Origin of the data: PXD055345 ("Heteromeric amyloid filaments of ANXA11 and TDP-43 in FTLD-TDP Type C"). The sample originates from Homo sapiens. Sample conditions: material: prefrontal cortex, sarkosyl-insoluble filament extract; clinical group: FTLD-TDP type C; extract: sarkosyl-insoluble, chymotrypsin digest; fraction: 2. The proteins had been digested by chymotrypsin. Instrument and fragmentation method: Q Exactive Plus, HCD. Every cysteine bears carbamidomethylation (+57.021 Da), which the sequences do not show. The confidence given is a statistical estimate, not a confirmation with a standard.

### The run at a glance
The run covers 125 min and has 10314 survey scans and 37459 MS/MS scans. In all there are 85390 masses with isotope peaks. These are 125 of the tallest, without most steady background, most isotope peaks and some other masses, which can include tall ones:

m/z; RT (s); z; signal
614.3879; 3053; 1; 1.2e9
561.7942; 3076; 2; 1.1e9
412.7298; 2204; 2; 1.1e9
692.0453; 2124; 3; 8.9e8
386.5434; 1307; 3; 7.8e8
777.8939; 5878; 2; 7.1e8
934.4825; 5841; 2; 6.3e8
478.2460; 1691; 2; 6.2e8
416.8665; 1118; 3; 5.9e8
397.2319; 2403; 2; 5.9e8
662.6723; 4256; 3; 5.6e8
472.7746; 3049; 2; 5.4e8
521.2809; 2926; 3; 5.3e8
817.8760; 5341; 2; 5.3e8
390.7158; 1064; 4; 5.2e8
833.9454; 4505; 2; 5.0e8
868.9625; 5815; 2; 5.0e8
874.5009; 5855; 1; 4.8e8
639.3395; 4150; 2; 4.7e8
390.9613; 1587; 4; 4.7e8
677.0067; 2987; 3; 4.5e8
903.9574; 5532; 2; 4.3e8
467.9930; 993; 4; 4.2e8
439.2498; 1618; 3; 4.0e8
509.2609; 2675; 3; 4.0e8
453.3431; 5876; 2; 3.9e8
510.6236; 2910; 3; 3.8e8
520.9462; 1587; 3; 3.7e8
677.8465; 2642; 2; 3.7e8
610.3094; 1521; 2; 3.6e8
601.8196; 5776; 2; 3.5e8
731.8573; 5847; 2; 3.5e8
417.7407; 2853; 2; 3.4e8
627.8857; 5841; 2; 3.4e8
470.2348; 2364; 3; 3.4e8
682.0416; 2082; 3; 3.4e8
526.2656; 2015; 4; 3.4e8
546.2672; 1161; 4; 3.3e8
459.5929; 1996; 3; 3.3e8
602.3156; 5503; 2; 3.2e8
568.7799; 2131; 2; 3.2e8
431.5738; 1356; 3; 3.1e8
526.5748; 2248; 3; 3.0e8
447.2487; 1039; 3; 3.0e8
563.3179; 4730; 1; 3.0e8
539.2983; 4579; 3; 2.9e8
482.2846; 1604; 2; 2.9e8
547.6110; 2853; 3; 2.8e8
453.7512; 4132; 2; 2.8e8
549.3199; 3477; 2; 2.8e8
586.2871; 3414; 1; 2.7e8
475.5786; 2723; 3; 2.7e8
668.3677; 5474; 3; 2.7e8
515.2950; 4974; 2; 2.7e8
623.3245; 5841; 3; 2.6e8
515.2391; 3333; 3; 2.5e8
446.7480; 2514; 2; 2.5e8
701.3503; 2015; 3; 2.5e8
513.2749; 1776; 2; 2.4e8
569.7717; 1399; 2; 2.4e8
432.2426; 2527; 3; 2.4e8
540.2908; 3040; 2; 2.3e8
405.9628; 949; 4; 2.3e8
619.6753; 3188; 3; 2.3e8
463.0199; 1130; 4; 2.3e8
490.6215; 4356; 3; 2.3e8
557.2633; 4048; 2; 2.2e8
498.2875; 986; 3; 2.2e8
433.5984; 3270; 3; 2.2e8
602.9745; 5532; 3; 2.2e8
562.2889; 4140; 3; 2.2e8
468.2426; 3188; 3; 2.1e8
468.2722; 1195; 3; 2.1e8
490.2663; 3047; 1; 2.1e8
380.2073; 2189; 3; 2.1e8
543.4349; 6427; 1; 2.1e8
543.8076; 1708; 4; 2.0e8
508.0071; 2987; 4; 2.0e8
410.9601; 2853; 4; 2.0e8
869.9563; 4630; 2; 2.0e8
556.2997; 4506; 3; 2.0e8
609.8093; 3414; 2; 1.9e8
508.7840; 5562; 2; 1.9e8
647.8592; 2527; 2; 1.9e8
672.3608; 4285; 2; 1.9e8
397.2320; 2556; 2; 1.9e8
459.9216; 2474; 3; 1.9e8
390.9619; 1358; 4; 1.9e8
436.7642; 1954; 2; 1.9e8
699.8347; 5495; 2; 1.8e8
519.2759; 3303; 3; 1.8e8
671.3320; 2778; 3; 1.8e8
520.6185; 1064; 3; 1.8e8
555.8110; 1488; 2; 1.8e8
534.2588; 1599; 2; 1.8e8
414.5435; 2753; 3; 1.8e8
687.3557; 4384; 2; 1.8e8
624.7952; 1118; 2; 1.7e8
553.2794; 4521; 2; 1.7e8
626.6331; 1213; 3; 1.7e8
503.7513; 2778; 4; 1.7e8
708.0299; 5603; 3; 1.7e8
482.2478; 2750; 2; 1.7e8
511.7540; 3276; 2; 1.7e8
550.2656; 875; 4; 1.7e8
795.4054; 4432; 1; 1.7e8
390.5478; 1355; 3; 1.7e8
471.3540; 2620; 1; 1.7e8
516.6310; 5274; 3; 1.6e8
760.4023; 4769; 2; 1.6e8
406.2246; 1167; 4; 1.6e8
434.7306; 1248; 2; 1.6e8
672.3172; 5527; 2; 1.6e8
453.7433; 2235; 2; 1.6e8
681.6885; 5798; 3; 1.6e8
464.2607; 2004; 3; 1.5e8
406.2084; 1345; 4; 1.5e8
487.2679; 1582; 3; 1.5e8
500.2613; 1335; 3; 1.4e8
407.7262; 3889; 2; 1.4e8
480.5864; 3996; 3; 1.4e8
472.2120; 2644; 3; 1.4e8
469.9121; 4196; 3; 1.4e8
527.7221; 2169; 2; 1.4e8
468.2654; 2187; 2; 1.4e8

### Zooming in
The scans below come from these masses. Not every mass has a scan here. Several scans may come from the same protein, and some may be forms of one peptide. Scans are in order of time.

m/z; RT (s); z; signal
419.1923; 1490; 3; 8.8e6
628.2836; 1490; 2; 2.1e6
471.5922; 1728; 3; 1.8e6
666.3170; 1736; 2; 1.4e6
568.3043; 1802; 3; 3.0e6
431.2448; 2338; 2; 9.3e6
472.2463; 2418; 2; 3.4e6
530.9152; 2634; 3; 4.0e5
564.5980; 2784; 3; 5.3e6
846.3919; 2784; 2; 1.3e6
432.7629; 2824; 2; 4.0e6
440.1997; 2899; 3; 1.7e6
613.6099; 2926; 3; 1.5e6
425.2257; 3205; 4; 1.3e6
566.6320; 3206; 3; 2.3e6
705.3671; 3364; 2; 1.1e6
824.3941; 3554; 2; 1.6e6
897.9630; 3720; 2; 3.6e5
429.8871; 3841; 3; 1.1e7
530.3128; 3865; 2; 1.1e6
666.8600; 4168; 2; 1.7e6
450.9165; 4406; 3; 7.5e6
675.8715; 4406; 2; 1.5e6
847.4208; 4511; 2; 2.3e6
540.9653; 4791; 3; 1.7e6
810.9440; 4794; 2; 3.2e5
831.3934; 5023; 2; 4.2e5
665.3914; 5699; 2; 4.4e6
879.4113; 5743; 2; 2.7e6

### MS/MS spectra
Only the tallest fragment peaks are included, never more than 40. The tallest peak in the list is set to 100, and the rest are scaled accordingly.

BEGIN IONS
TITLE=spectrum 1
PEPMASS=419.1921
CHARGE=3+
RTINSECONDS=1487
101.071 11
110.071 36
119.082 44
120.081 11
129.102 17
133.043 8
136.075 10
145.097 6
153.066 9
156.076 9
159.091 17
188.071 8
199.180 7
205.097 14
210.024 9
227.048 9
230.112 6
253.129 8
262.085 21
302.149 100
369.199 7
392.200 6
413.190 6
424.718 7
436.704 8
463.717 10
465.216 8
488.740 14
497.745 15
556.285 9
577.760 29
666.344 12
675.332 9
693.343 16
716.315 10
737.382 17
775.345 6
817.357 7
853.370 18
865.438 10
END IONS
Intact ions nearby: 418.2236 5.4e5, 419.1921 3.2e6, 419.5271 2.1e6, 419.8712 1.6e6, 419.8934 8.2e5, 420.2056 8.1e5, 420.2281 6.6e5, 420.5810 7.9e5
Best candidate: TCEQAARHPW, confident
Fragment ions: 101.071 -> Imm-Q | 110.071 -> Imm-H | 133.043 -> Imm-C(cam) | 159.091 -> Imm-W | 205.097 -> y1 | 262.085 -> b2 | 302.149 -> y2 | 413.190 -> parent-H2O^3+ | 488.740 -> y8-H2O^2+ | 497.745 -> y8^2+ | 577.760 -> y9^2+ | 666.344 -> y5 | 737.382 -> y6 | 817.357 -> b7 | 865.438 -> y7

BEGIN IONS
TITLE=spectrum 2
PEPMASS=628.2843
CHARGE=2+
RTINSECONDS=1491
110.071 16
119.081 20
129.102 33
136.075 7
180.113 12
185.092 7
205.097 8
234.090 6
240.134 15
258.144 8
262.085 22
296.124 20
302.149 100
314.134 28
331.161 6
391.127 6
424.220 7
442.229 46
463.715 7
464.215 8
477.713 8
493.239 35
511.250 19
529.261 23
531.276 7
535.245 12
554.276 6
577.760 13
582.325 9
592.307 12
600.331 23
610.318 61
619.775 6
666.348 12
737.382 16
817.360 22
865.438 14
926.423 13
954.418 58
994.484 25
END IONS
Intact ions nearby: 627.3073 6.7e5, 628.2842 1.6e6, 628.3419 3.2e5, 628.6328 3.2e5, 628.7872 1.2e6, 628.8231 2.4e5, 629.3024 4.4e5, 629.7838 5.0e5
Same neutral mass as scan 1, in a different charge state and at about the same time. The peaks in common include scan 1's b2, b7, y1, y2, y5, y6, y7 and y9^2+.
Best candidate: TCEQAARHPW, confident
Fragment ions: 110.071 -> Imm-H | 205.097 -> y1 | 234.090 -> a2 | 262.085 -> b2 | 302.149 -> y2 | 391.127 -> b3 | 477.713 -> b8^2+ | 577.760 -> y9^2+ | 619.775 -> parent-NH3^2+ | 666.348 -> y5 | 737.382 -> y6 | 817.360 -> b7 | 865.438 -> y7 | 926.423 -> a8 | 954.418 -> b8 | 994.484 -> y8

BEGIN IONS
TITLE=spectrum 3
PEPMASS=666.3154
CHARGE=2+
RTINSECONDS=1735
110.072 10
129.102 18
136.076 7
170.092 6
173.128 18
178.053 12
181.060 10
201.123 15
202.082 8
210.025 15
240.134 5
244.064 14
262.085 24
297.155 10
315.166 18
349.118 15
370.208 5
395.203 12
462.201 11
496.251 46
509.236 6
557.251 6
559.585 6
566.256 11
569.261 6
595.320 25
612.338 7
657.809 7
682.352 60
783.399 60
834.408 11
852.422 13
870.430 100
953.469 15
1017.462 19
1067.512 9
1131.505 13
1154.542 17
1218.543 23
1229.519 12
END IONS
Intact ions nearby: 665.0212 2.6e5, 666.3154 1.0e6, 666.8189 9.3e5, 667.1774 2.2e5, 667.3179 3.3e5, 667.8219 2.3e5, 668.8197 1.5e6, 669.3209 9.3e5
Best candidate: ISNM[Oxidation]STSVTRGY, confident
Fragment ions: 136.076 -> Imm-Y | 173.128 -> a2 | 201.123 -> b2 | 202.082 -> SN internal | 262.085 -> NM[Oxidation] internal | 297.155 -> b3-H2O | 315.166 -> b3 | 349.118 -> SNM[Oxidation] internal | 395.203 -> y3 | 462.201 -> b4 | 496.251 -> y4 | 509.236 -> y9^2+ | 557.251 -> y10-H2O^2+ | 566.256 -> y10^2+ | 595.320 -> y5 | 682.352 -> y6 | 783.399 -> y7 | 852.422 -> y8-H2O | 870.430 -> y8 | 953.469 -> y9-CH4SO | 1017.462 -> y9 | 1067.512 -> y10-CH4SO | 1131.505 -> y10 | 1154.542 -> y11-CH4SO | 1218.543 -> y11

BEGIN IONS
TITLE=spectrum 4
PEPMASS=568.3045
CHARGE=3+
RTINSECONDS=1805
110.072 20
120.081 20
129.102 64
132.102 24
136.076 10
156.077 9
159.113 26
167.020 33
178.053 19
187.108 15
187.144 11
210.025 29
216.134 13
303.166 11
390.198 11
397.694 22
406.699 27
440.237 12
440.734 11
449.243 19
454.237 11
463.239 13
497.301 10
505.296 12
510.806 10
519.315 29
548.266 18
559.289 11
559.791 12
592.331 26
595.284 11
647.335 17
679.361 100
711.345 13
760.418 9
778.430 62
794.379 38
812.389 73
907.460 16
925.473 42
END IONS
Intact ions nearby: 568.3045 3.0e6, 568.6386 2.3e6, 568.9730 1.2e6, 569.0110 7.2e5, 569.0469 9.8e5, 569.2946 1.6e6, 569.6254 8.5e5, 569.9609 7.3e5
Best candidate: KHTATGDTIVSSKSSAL, fairly confident
Fragment ions: 110.072 -> Imm-H | 132.102 -> y1 | 159.113 -> VS-CO internal | 187.108 -> VS internal | 216.134 -> SK internal | 303.166 -> SSK internal | 390.198 -> SSKS internal | 397.694 -> b8-H2O^2+ | 406.699 -> b8^2+ | 454.237 -> b9-H2O^2+ | 463.239 -> b9^2+ | 505.296 -> y5 | 592.331 -> y6 | 679.361 -> y7 | 711.345 -> b7 | 760.418 -> y8-H2O | 778.430 -> y8 | 794.379 -> b8-H2O | 812.389 -> b8 | 907.460 -> b9-H2O | 925.473 -> b9

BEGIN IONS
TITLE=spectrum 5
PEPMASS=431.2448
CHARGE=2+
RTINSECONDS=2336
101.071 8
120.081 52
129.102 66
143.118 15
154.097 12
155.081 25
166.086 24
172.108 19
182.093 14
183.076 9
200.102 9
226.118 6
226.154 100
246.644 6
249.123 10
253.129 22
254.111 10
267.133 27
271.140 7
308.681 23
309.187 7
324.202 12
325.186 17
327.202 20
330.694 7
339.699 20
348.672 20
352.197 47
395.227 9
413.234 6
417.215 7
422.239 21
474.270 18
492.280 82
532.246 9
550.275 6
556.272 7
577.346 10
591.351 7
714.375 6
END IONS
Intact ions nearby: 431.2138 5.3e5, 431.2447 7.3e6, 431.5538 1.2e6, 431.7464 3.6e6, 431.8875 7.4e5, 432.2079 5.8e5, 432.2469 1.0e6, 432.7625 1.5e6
Best candidate: QAAVPKTF, confident
Fragment ions: 101.071 -> a1 | 120.081 -> Imm-F | 166.086 -> y1 | 172.108 -> a2 | 182.093 -> b2-H2O | 183.076 -> b2-NH3 | 200.102 -> b2 | 226.154 -> PK internal | 246.644 -> y4^2+ | 249.123 -> y2-H2O | 253.129 -> b3-H2O | 254.111 -> b3-NH3 | 267.133 -> y2 | 271.140 -> b3 | 327.202 -> PKT internal | 339.699 -> b7-H2O^2+ | 352.197 -> b4-H2O | 395.227 -> y3 | 422.239 -> parent-H2O^2+ | 474.270 -> y4-H2O | 492.280 -> y4 | 577.346 -> b6-H2O | 591.351 -> y5

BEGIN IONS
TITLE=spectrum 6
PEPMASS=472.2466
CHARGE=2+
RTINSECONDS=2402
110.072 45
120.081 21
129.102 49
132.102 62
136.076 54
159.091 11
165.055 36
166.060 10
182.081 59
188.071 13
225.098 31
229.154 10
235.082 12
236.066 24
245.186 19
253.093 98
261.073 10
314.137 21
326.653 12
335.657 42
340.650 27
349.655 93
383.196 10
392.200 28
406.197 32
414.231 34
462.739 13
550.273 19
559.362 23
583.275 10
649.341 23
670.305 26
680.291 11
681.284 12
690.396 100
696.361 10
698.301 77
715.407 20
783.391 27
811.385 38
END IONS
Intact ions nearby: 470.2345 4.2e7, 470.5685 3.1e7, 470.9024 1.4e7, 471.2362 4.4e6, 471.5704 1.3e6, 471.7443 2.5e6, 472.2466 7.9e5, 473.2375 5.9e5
Best candidate: DHMRSALL at M+1, confident
Fragment ions: 110.072 -> Imm-H | 132.102 -> y1 | 225.098 -> a2 | 235.082 -> b2-H2O | 245.186 -> y2 | 253.093 -> b2 | 314.137 -> b5^2+ | 340.650 -> b6-H2O^2+ | 349.655 -> b6^2+ | 406.197 -> b7^2+ | 414.231 -> y7^2+ | 462.739 -> parent-H2O^2+ | 670.305 -> a6 | 680.291 -> b6-H2O | 690.396 -> y6 | 698.301 -> b6 | 783.391 -> a7 | 811.385 -> b7

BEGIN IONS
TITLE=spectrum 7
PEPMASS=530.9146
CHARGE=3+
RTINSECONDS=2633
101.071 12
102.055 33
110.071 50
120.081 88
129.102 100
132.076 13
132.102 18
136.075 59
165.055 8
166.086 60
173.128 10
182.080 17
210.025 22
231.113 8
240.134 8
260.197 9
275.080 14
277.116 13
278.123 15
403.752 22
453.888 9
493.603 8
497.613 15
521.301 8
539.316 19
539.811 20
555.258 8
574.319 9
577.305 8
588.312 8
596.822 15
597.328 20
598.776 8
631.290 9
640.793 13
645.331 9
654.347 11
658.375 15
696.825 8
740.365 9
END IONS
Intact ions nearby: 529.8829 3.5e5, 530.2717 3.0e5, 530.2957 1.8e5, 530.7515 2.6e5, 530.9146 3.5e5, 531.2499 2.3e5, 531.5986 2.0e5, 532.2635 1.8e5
Best candidate: NCIKNDLNHSTQF, leaning
Fragment ions: 101.071 -> Imm-Q | 110.071 -> Imm-H | 120.081 -> Imm-F | 166.086 -> y1 | 275.080 -> b2 | 277.116 -> y2-NH3 | 555.258 -> b9^2+ | 598.776 -> b10^2+ | 640.793 -> b11-NH3^2+

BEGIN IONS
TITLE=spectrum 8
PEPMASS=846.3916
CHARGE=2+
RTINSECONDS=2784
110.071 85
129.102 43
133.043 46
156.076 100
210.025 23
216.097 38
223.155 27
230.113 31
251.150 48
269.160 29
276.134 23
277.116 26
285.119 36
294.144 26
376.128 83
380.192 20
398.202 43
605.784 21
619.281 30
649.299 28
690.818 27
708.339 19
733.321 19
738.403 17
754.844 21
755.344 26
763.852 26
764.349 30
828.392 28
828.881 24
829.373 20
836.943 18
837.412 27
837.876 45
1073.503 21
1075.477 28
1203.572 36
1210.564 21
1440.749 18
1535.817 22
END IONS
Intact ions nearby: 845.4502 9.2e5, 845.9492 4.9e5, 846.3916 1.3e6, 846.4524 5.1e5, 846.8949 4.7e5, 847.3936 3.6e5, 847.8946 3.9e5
Best candidate: TNCIKNDLNHSTQF, confident
Fragment ions: 110.071 -> Imm-H | 133.043 -> Imm-C(cam) | 216.097 -> b2 | 230.113 -> TQ internal | 276.134 -> y2-H2O | 277.116 -> y2-NH3 | 294.144 -> y2 | 376.128 -> b3 | 605.784 -> b10^2+ | 619.281 -> y5 | 649.299 -> b11^2+ | 690.818 -> b12-H2O^2+ | 733.321 -> y6 | 754.844 -> b13-H2O^2+ | 755.344 -> b13-NH3^2+ | 763.852 -> b13^2+ | 764.349 -> b13^2+ 13C | 828.392 -> y7-H2O | 837.876 -> parent-NH3^2+ | 1073.503 -> b9 | 1075.477 -> y9 | 1203.572 -> y10 | 1210.564 -> b10

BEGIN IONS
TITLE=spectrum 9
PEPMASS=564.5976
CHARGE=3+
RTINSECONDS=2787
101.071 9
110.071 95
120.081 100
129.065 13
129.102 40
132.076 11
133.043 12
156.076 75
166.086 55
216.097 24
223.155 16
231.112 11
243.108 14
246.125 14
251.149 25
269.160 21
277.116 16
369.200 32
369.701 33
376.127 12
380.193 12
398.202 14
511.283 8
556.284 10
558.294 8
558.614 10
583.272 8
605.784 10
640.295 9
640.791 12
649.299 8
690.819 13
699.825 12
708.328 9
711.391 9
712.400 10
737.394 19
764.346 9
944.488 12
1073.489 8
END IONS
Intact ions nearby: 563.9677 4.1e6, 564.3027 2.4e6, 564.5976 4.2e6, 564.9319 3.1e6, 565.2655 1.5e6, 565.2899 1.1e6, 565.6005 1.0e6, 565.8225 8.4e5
Same neutral mass as scan 8, at another charge and at about the same time. The peaks in common include that scan's b2, b3, b10^2+ and b11^2+.
Best candidate: TNCIKNDLNHSTQF, confident
Fragment ions: 101.071 -> Imm-Q | 110.071 -> Imm-H | 120.081 -> Imm-F | 133.043 -> Imm-C(cam) | 166.086 -> y1 | 216.097 -> b2 | 277.116 -> y2-NH3 | 376.127 -> b3 | 605.784 -> b10^2+ | 640.295 -> b11-H2O^2+ | 640.791 -> b11-NH3^2+ | 649.299 -> b11^2+ | 690.819 -> b12-H2O^2+ | 699.825 -> b12^2+

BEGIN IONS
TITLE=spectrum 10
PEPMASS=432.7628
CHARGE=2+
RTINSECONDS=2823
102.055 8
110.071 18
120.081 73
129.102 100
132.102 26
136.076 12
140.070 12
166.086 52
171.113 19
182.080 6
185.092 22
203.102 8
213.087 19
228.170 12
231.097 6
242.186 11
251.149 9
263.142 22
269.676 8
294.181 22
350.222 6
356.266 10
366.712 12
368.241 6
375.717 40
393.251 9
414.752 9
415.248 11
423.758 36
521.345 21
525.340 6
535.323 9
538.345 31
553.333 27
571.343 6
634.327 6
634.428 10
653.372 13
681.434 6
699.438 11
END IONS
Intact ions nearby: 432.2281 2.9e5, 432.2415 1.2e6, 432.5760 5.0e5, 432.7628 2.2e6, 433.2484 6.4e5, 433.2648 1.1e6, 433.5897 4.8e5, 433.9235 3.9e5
Best candidate: unassigned

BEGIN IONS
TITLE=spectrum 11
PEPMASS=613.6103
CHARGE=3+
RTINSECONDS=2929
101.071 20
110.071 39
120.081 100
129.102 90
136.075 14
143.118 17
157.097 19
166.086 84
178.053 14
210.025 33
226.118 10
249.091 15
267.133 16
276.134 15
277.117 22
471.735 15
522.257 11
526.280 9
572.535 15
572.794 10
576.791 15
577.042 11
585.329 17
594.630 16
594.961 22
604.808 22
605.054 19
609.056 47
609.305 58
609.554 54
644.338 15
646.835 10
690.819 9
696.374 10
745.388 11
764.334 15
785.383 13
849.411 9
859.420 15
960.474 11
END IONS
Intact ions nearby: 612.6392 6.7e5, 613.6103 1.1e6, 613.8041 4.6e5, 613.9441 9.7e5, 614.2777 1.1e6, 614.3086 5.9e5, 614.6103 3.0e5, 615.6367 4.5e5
Best candidate: M[Oxidation]TNCIKNDLNHSTQF, tentative
Fragment ions: 101.071 -> Imm-Q | 110.071 -> Imm-H | 120.081 -> Imm-F | 166.086 -> y1 | 249.091 -> b2 | 276.134 -> y2-H2O | 277.117 -> y2-NH3 | 764.334 -> b6

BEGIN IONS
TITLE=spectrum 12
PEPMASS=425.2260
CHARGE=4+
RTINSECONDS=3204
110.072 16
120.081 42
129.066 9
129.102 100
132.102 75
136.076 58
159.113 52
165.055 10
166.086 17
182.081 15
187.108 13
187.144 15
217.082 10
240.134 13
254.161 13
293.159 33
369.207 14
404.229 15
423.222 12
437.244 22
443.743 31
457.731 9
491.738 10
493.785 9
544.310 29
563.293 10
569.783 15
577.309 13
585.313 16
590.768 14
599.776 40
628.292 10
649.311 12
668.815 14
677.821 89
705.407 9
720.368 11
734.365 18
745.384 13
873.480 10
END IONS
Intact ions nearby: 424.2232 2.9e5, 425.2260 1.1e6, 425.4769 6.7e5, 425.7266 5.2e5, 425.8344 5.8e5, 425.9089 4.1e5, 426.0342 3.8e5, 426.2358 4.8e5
Best candidate: TDAKTRSHADDVGLVL, fairly confident
Fragment ions: 110.072 -> Imm-H | 132.102 -> y1 | 217.082 -> b2 | 590.768 -> b11-H2O^2+ | 599.776 -> b11^2+ | 649.311 -> b12^2+ | 668.815 -> b13-H2O^2+ | 677.821 -> b13^2+ | 734.365 -> b14^2+

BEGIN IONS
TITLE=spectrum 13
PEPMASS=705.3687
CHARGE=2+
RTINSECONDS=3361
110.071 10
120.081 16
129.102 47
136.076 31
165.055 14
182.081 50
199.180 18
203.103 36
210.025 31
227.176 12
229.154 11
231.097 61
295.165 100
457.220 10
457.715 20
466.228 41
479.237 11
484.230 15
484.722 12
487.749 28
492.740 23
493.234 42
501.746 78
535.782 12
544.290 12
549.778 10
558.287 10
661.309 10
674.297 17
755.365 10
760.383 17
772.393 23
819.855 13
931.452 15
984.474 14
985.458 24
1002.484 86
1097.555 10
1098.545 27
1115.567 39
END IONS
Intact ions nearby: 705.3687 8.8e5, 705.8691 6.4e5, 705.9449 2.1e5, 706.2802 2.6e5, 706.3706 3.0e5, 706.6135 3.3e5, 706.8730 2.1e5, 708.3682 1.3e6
Best candidate: TETSKNVGNAILY, confident
Fragment ions: 136.076 -> Imm-Y | 182.081 -> y1 | 199.180 -> IL-CO internal | 203.103 -> a2 | 227.176 -> IL internal | 231.097 -> b2 | 295.165 -> y2 | 457.220 -> b9-H2O^2+ | 457.715 -> b9-NH3^2+ | 466.228 -> b9^2+ | 492.740 -> b10-H2O^2+ | 493.234 -> b10-NH3^2+ | 501.746 -> b10^2+ | 549.778 -> b11-NH3^2+ | 558.287 -> b11^2+ | 661.309 -> b6 | 760.383 -> b7 | 931.452 -> b9 | 984.474 -> b10-H2O | 985.458 -> b10-NH3 | 1002.484 -> b10 | 1097.555 -> b11-H2O | 1098.545 -> b11-NH3 | 1115.567 -> b11

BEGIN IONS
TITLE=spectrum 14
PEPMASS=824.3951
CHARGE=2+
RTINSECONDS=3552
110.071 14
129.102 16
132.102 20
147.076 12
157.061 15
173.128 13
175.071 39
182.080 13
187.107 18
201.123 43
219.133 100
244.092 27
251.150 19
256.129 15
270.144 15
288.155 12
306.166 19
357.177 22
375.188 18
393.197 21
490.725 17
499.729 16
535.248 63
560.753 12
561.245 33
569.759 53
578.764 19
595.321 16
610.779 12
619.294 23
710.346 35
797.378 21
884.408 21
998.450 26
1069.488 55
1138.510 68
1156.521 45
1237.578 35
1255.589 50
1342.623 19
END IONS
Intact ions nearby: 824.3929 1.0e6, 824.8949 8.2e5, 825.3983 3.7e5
Best candidate: HLGSSLDSSNASVSSSL, confident
Fragment ions: 110.071 -> Imm-H | 132.102 -> y1 | 147.076 -> SS-CO internal | 157.061 -> SS-H2O internal | 175.071 -> SS internal | 187.107 -> SV internal | 201.123 -> y2-H2O | 219.133 -> y2 | 251.150 -> b2 | 288.155 -> y3-H2O | 306.166 -> y3 | 375.188 -> y4-H2O | 393.197 -> y4 | 490.725 -> b10-H2O^2+ | 499.729 -> b10^2+ | 535.248 -> b11^2+ | 569.759 -> b12-H2O^2+ | 578.764 -> b12^2+ | 595.321 -> b6 | 619.294 -> b13-H2O^2+ | 710.346 -> b7 | 797.378 -> b8 | 884.408 -> b9 | 998.450 -> b10 | 1069.488 -> b11 | 1138.510 -> b12-H2O | 1156.521 -> b12 | 1237.578 -> b13-H2O | 1255.589 -> b13 | 1342.623 -> b14

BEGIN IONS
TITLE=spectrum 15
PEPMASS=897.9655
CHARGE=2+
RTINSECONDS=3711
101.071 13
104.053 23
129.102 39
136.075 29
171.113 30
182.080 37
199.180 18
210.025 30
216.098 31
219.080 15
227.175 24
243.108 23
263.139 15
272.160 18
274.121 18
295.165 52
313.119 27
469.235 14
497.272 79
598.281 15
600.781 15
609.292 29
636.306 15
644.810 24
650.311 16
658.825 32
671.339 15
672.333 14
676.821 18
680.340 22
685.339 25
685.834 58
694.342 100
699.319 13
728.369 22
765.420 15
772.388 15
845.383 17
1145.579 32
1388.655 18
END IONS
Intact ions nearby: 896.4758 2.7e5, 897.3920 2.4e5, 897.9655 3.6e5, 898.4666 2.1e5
Against scan 13, this peptide measures about 385.19 Da heavier. Shared peaks include scan 13's y1 and y2. Moved by the same mass, divided by the ion's charge: scan 13's b7 to 1145.579 (b11 here), b9^2+ to 658.825 (b13^2+ here), b10^2+ to 694.342 (b14^2+ here).
Best candidate: VATNTETSKNVGNAILY, fairly confident
Fragment ions: 136.075 -> Imm-Y | 171.113 -> b2 | 182.080 -> y1 | 199.180 -> IL-CO internal | 216.098 -> TN internal | 227.175 -> IL internal | 243.108 -> GNA internal | 272.160 -> b3 | 295.165 -> y2 | 469.235 -> b5-H2O | 598.281 -> b6-H2O | 650.311 -> b13-NH3^2+ | 658.825 -> b13^2+ | 685.339 -> b14-H2O^2+ | 685.834 -> b14-NH3^2+ | 694.342 -> b14^2+ | 1145.579 -> b11

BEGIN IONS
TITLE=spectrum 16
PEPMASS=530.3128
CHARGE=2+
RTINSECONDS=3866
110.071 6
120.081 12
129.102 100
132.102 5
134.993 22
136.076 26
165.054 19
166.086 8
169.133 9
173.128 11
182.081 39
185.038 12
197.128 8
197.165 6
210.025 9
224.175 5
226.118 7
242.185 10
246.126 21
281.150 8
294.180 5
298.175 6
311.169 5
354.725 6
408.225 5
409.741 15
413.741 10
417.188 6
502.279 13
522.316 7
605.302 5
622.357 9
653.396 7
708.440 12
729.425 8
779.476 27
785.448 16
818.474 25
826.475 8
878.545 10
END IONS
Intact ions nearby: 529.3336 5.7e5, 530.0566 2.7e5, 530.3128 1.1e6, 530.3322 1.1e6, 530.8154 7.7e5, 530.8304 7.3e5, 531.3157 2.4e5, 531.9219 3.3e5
Best candidate: KLNPVVGAVY, fairly confident
Fragment ions: 136.076 -> Imm-Y | 182.081 -> y1 | 224.175 -> b2-H2O | 242.185 -> b2 | 281.150 -> y2 | 311.169 -> NPV internal | 354.725 -> b7^2+ | 708.440 -> b7 | 779.476 -> b8 | 878.545 -> b9

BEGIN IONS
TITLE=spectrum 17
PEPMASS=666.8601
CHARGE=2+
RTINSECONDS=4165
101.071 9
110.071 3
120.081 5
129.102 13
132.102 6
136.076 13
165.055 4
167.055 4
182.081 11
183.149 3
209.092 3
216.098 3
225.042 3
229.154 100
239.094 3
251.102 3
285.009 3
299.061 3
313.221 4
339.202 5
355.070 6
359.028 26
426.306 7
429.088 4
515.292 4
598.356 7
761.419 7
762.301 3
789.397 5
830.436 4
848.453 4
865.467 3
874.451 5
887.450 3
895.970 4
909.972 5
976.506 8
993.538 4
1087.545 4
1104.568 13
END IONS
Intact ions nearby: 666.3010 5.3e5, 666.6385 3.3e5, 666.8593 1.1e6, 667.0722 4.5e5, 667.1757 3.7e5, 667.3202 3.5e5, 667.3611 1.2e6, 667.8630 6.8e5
Best candidate: KAILGDYSQQPL, confident
Fragment ions: 101.071 -> Imm-Q | 132.102 -> y1 | 136.076 -> Imm-Y | 216.098 -> SQ internal | 229.154 -> y2 | 251.102 -> YS internal | 313.221 -> b3 | 339.202 -> y3-H2O | 426.306 -> b4 | 598.356 -> b6 | 761.419 -> b7 | 830.436 -> b8-H2O | 848.453 -> b8 | 976.506 -> b9 | 1087.545 -> b10-NH3 | 1104.568 -> b10

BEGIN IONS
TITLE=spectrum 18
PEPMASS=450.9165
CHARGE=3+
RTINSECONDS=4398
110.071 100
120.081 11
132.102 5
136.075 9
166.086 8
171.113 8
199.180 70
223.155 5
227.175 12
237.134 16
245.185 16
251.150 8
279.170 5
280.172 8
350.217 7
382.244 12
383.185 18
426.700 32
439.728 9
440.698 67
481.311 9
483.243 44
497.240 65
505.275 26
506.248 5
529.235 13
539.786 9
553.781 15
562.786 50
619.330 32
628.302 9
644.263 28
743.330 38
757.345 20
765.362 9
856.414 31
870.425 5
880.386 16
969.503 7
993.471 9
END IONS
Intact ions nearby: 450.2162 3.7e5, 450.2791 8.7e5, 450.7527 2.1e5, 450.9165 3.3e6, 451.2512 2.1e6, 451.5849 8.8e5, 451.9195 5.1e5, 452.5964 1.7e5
Best candidate: LLDERQDVHLL, confident
Fragment ions: 110.071 -> Imm-H | 132.102 -> y1 | 199.180 -> a2 | 223.155 -> HL-CO internal | 227.175 -> b2 | 237.134 -> VH internal | 245.185 -> y2 | 251.150 -> HL internal | 350.217 -> VHL internal | 382.244 -> y3 | 481.311 -> y4 | 505.275 -> y8^2+ | 529.235 -> DERQ internal | 553.781 -> b9^2+ | 562.786 -> y9^2+ | 619.330 -> y10^2+ | 870.425 -> b7 | 969.503 -> b8

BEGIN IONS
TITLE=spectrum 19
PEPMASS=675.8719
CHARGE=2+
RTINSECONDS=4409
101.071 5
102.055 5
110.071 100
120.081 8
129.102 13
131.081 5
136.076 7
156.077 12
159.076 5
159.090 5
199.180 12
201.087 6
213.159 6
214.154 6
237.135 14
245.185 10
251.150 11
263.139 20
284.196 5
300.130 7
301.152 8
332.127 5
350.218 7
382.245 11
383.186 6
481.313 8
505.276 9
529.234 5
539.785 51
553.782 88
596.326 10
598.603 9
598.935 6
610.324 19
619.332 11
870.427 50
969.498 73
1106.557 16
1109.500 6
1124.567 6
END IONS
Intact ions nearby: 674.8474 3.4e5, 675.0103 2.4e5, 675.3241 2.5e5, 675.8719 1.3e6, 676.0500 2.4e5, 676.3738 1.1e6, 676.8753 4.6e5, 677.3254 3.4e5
Same neutral mass as scan 18, in a different charge state and at about the same time. Shared peaks include that scan's b7, b8, b9^2+, y2, y3, y4, y8^2+ and y10^2+.
Best candidate: LLDERQDVHLL, confident
Fragment ions: 101.071 -> Imm-Q | 102.055 -> Imm-E | 110.071 -> Imm-H | 199.180 -> a2 | 237.135 -> VH internal | 245.185 -> y2 | 251.150 -> HL internal | 350.218 -> VHL internal | 382.245 -> y3 | 481.313 -> y4 | 505.276 -> y8^2+ | 529.234 -> DERQ internal | 553.782 -> b9^2+ | 610.324 -> b10^2+ | 619.332 -> y10^2+ | 870.427 -> b7 | 969.498 -> b8 | 1106.557 -> b9 | 1124.567 -> y9

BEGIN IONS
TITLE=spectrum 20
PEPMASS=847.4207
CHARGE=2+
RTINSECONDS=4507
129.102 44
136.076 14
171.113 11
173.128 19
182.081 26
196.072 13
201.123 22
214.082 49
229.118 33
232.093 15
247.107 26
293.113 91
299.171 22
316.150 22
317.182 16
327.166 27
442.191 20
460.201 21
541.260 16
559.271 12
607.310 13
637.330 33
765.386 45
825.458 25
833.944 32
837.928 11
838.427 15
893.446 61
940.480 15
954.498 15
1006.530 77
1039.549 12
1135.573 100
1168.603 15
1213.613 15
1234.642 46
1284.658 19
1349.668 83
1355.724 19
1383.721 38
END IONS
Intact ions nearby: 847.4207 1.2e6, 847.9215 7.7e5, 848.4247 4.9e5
Best candidate: GSSIDVELQQRAVEY, confident
Fragment ions: 136.076 -> Imm-Y | 171.113 -> AV internal | 173.128 -> SI-CO internal | 182.081 -> y1 | 201.123 -> SI internal | 214.082 -> b3-H2O | 229.118 -> ID internal | 232.093 -> b3 | 293.113 -> y2-H2O | 316.150 -> SID internal | 327.166 -> b4-H2O | 442.191 -> b5-H2O | 460.201 -> b5 | 541.260 -> b6-H2O | 559.271 -> b6 | 607.310 -> b11^2+ | 637.330 -> y5 | 765.386 -> y6 | 893.446 -> y7 | 1006.530 -> y8 | 1135.573 -> y9 | 1213.613 -> b11 | 1234.642 -> y10 | 1284.658 -> b12 | 1349.668 -> y11 | 1355.724 -> a13 | 1383.721 -> b13

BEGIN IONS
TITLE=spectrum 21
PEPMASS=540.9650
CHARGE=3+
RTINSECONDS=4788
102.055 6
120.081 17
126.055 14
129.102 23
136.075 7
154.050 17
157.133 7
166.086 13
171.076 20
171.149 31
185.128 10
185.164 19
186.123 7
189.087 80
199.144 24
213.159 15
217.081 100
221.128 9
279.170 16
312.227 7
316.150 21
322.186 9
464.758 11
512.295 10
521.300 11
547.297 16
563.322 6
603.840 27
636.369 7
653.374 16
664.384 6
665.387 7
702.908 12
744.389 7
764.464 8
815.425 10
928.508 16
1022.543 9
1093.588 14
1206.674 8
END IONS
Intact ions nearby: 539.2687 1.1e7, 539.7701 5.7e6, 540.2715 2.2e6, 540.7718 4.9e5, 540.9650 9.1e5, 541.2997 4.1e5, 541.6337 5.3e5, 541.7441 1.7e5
Best candidate: SEVVLAEEKATGKLF, confident
Fragment ions: 102.055 -> Imm-E | 120.081 -> Imm-F | 157.133 -> LA-CO internal | 166.086 -> y1 | 171.149 -> VV-CO internal | 185.128 -> LA internal | 185.164 -> VL-CO internal | 186.123 -> GK internal | 189.087 -> a2 | 199.144 -> VV internal | 213.159 -> VL internal | 217.081 -> b2 | 279.170 -> y2 | 312.227 -> VVL internal | 316.150 -> b3 | 547.297 -> y10^2+ | 603.840 -> y11^2+ | 636.369 -> y6 | 653.374 -> y12^2+ | 702.908 -> y13^2+ | 764.464 -> y7 | 1022.543 -> y9 | 1093.588 -> y10 | 1206.674 -> y11

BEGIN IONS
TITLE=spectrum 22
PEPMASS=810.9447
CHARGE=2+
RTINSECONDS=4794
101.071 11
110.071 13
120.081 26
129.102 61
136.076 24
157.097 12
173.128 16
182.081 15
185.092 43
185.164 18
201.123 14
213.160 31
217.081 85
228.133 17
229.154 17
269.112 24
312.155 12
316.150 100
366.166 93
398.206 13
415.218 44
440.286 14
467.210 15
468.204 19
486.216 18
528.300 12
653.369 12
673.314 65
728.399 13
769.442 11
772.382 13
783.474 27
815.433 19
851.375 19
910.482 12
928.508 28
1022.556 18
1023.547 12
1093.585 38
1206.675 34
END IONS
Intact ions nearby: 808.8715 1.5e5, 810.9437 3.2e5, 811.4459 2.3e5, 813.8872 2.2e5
Same neutral mass as scan 21, in a different charge state and at about the same time. Recurring here: that scan's b2, b3, y9, y10, y11 and y12^2+.
Best candidate: SEVVLAEEKATGKLF, fairly confident
Fragment ions: 120.081 -> Imm-F | 217.081 -> b2 | 316.150 -> b3 | 415.218 -> b4 | 528.300 -> b5 | 653.369 -> y12^2+ | 728.399 -> b14^2+ | 1022.556 -> y9 | 1093.585 -> y10 | 1206.675 -> y11

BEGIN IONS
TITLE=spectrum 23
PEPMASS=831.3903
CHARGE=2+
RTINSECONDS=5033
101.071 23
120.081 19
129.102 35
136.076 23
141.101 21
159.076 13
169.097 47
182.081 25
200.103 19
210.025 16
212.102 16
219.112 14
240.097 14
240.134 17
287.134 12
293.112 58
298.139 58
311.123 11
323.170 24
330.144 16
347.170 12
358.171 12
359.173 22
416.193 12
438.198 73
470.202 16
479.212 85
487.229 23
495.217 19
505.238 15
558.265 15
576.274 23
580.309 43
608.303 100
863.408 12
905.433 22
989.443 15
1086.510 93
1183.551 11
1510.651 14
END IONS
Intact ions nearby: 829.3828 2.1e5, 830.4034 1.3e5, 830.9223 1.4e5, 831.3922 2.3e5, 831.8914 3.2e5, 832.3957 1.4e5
Best candidate: ASAQFAPPQN[Deamidated]GIPAEY, fairly confident
Fragment ions: 101.071 -> Imm-Q | 120.081 -> Imm-F | 136.076 -> Imm-Y | 141.101 -> AP-CO internal | 159.076 -> b2 | 169.097 -> AP internal | 182.081 -> y1 | 200.103 -> AQ internal | 212.102 -> b3-H2O | 219.112 -> FA internal | 287.134 -> SAQ internal | 293.112 -> y2-H2O | 298.139 -> PAE internal | 311.123 -> y2 | 323.170 -> PPQ internal | 347.170 -> AQF internal | 358.171 -> b4 | 438.198 -> PPQN[Deamidated] internal | 479.212 -> y4 | 487.229 -> b5-H2O | 495.217 -> PPQN[Deamidated]G internal | 505.238 -> b5 | 558.265 -> b6-H2O | 576.274 -> b6 | 608.303 -> PPQN[Deamidated]GI internal | 989.443 -> y9 | 1086.510 -> y10 | 1183.551 -> b12

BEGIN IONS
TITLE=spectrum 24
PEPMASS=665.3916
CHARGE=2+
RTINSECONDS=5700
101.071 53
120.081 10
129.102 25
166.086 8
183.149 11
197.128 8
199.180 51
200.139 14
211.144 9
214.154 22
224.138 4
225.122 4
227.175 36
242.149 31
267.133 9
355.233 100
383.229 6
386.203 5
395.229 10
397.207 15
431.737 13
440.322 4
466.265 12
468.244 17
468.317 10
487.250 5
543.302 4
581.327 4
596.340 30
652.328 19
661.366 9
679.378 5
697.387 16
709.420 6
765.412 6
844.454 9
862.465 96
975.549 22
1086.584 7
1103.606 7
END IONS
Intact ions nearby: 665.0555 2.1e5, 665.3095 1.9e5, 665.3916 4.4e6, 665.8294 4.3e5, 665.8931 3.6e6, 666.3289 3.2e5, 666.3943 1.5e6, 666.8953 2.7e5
Best candidate: LLQLPIGEAKTF, confident
Fragment ions: 101.071 -> Imm-Q | 120.081 -> Imm-F | 166.086 -> y1 | 183.149 -> LP-CO internal | 199.180 -> a2 | 200.139 -> AK internal | 211.144 -> LP internal | 214.154 -> LQ-CO internal | 227.175 -> b2 | 242.149 -> LQ internal | 267.133 -> y2 | 355.233 -> b3 | 386.203 -> GEAK internal | 395.229 -> y3 | 397.207 -> PIGE internal | 431.737 -> y8^2+ | 440.322 -> a4 | 466.265 -> y4 | 468.244 -> PIGEA internal | 468.317 -> b4 | 543.302 -> y10-H2O^2+ | 596.340 -> PIGEAK internal | 652.328 -> y6 | 765.412 -> y7 | 844.454 -> y8-H2O | 862.465 -> y8 | 975.549 -> y9 | 1086.584 -> y10-NH3 | 1103.606 -> y10

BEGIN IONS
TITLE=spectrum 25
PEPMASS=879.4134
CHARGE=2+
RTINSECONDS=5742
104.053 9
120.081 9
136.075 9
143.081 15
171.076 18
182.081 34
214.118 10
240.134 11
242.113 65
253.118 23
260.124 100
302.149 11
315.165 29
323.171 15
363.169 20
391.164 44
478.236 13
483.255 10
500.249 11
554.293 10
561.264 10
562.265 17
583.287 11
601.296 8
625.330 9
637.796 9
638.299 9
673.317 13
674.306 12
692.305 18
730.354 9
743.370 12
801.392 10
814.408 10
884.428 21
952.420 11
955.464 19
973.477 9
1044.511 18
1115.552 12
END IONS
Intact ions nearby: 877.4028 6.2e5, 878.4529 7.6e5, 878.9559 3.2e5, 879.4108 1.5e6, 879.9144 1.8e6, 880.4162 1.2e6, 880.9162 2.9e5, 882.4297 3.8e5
Best candidate: TSAMPGFPYPAATAAAAY, fairly confident
Fragment ions: 104.053 -> Imm-M | 120.081 -> Imm-F | 136.075 -> Imm-Y | 143.081 -> AA internal | 171.076 -> b2-H2O | 182.081 -> y1 | 214.118 -> AAA internal | 240.134 -> PAA internal | 242.113 -> b3-H2O | 253.118 -> y2 | 260.124 -> b3 | 302.149 -> PGF internal | 315.165 -> AATA internal | 363.169 -> a4 | 391.164 -> b4 | 483.255 -> PAATAA internal | 500.249 -> PYPAA internal | 562.265 -> PGFPY internal | 601.296 -> PYPAAT internal | 692.305 -> b7 | 952.420 -> b9

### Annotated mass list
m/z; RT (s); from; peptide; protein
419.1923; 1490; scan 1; TCEQAARHPW; CAMK1D
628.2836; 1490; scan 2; TCEQAARHPW; CAMK1D
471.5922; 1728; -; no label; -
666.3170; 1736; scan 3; ISNM[Oxidation]STSVTRGY; AP1G1
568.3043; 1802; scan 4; KHTATGDTIVSSKSSAL; GFM2
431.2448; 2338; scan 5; QAAVPKTF; AP1G1
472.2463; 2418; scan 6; DHMRSALL at M+1; AP1G1
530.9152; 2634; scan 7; NCIKNDLNHSTQF (uncertain); AP1G1, if the peptide is right
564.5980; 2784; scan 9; TNCIKNDLNHSTQF; AP1G1
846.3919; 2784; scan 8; TNCIKNDLNHSTQF; AP1G1
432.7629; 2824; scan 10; no label; -
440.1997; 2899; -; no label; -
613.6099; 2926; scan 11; M[Oxidation]TNCIKNDLNHSTQF (uncertain); AP1G1, if the peptide is right
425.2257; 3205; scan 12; TDAKTRSHADDVGLVL; RBFOX1
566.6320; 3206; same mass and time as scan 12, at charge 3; TDAKTRSHADDVGLVL; RBFOX1
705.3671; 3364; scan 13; TETSKNVGNAILY; AP1G1
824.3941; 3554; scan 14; HLGSSLDSSNASVSSSL; CAMK1D
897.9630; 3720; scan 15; VATNTETSKNVGNAILY; AP1G1
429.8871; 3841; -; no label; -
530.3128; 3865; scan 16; KLNPVVGAVY; RBFOX1 (or a close relative)
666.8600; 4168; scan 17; KAILGDYSQQPL; AP1G1
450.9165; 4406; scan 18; LLDERQDVHLL; AP1G1
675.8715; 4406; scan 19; LLDERQDVHLL; AP1G1
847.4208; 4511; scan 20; GSSIDVELQQRAVEY; AP1G1
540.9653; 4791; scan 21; SEVVLAEEKATGKLF; CAMK1D
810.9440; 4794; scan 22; SEVVLAEEKATGKLF; CAMK1D
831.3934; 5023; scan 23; ASAQFAPPQN[Deamidated]GIPAEY; RBFOX1
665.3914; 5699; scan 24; LLQLPIGEAKTF; GFM2
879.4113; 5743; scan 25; TSAMPGFPYPAATAAAAY; RBFOX1

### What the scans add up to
- Scans 1, 2, 14, 21 and 22: 3 peptides of Calcium/calmodulin-dependent protein kinase type 1D (CAMK1D, Q8IU85). These scans cover residues 35-49, 269-278 and 323-339 of its 385 residues.
- Scans 3, 5, 6, 8, 9, 13, 15, 17, 18, 19 and 20: 9 peptides of AP-1 complex subunit gamma-1 (AP1G1, O43747). These scans cover residues 92-102, 104-117, 274-290, 461-472, 514-525, 552-566, 574-581 and 751-758 of its 822 residues. Scans 7 and 11 may belong here too.
- Scans 4 and 24: 2 peptides of Ribosome-releasing factor 2, mitochondrial (GFM2, Q969S9). These scans cover residues 221-232 and 439-455 of its 779 residues.
- Scans 12, 16, 23 and 25: 4 peptides of RNA binding protein fox-1 homolog 1 (RBFOX1, Q9NWB1). These scans cover residues 26-41, 210-219, 250-267 and 364-379 of its 397 residues. 1 of the peptides could also come from a close relative.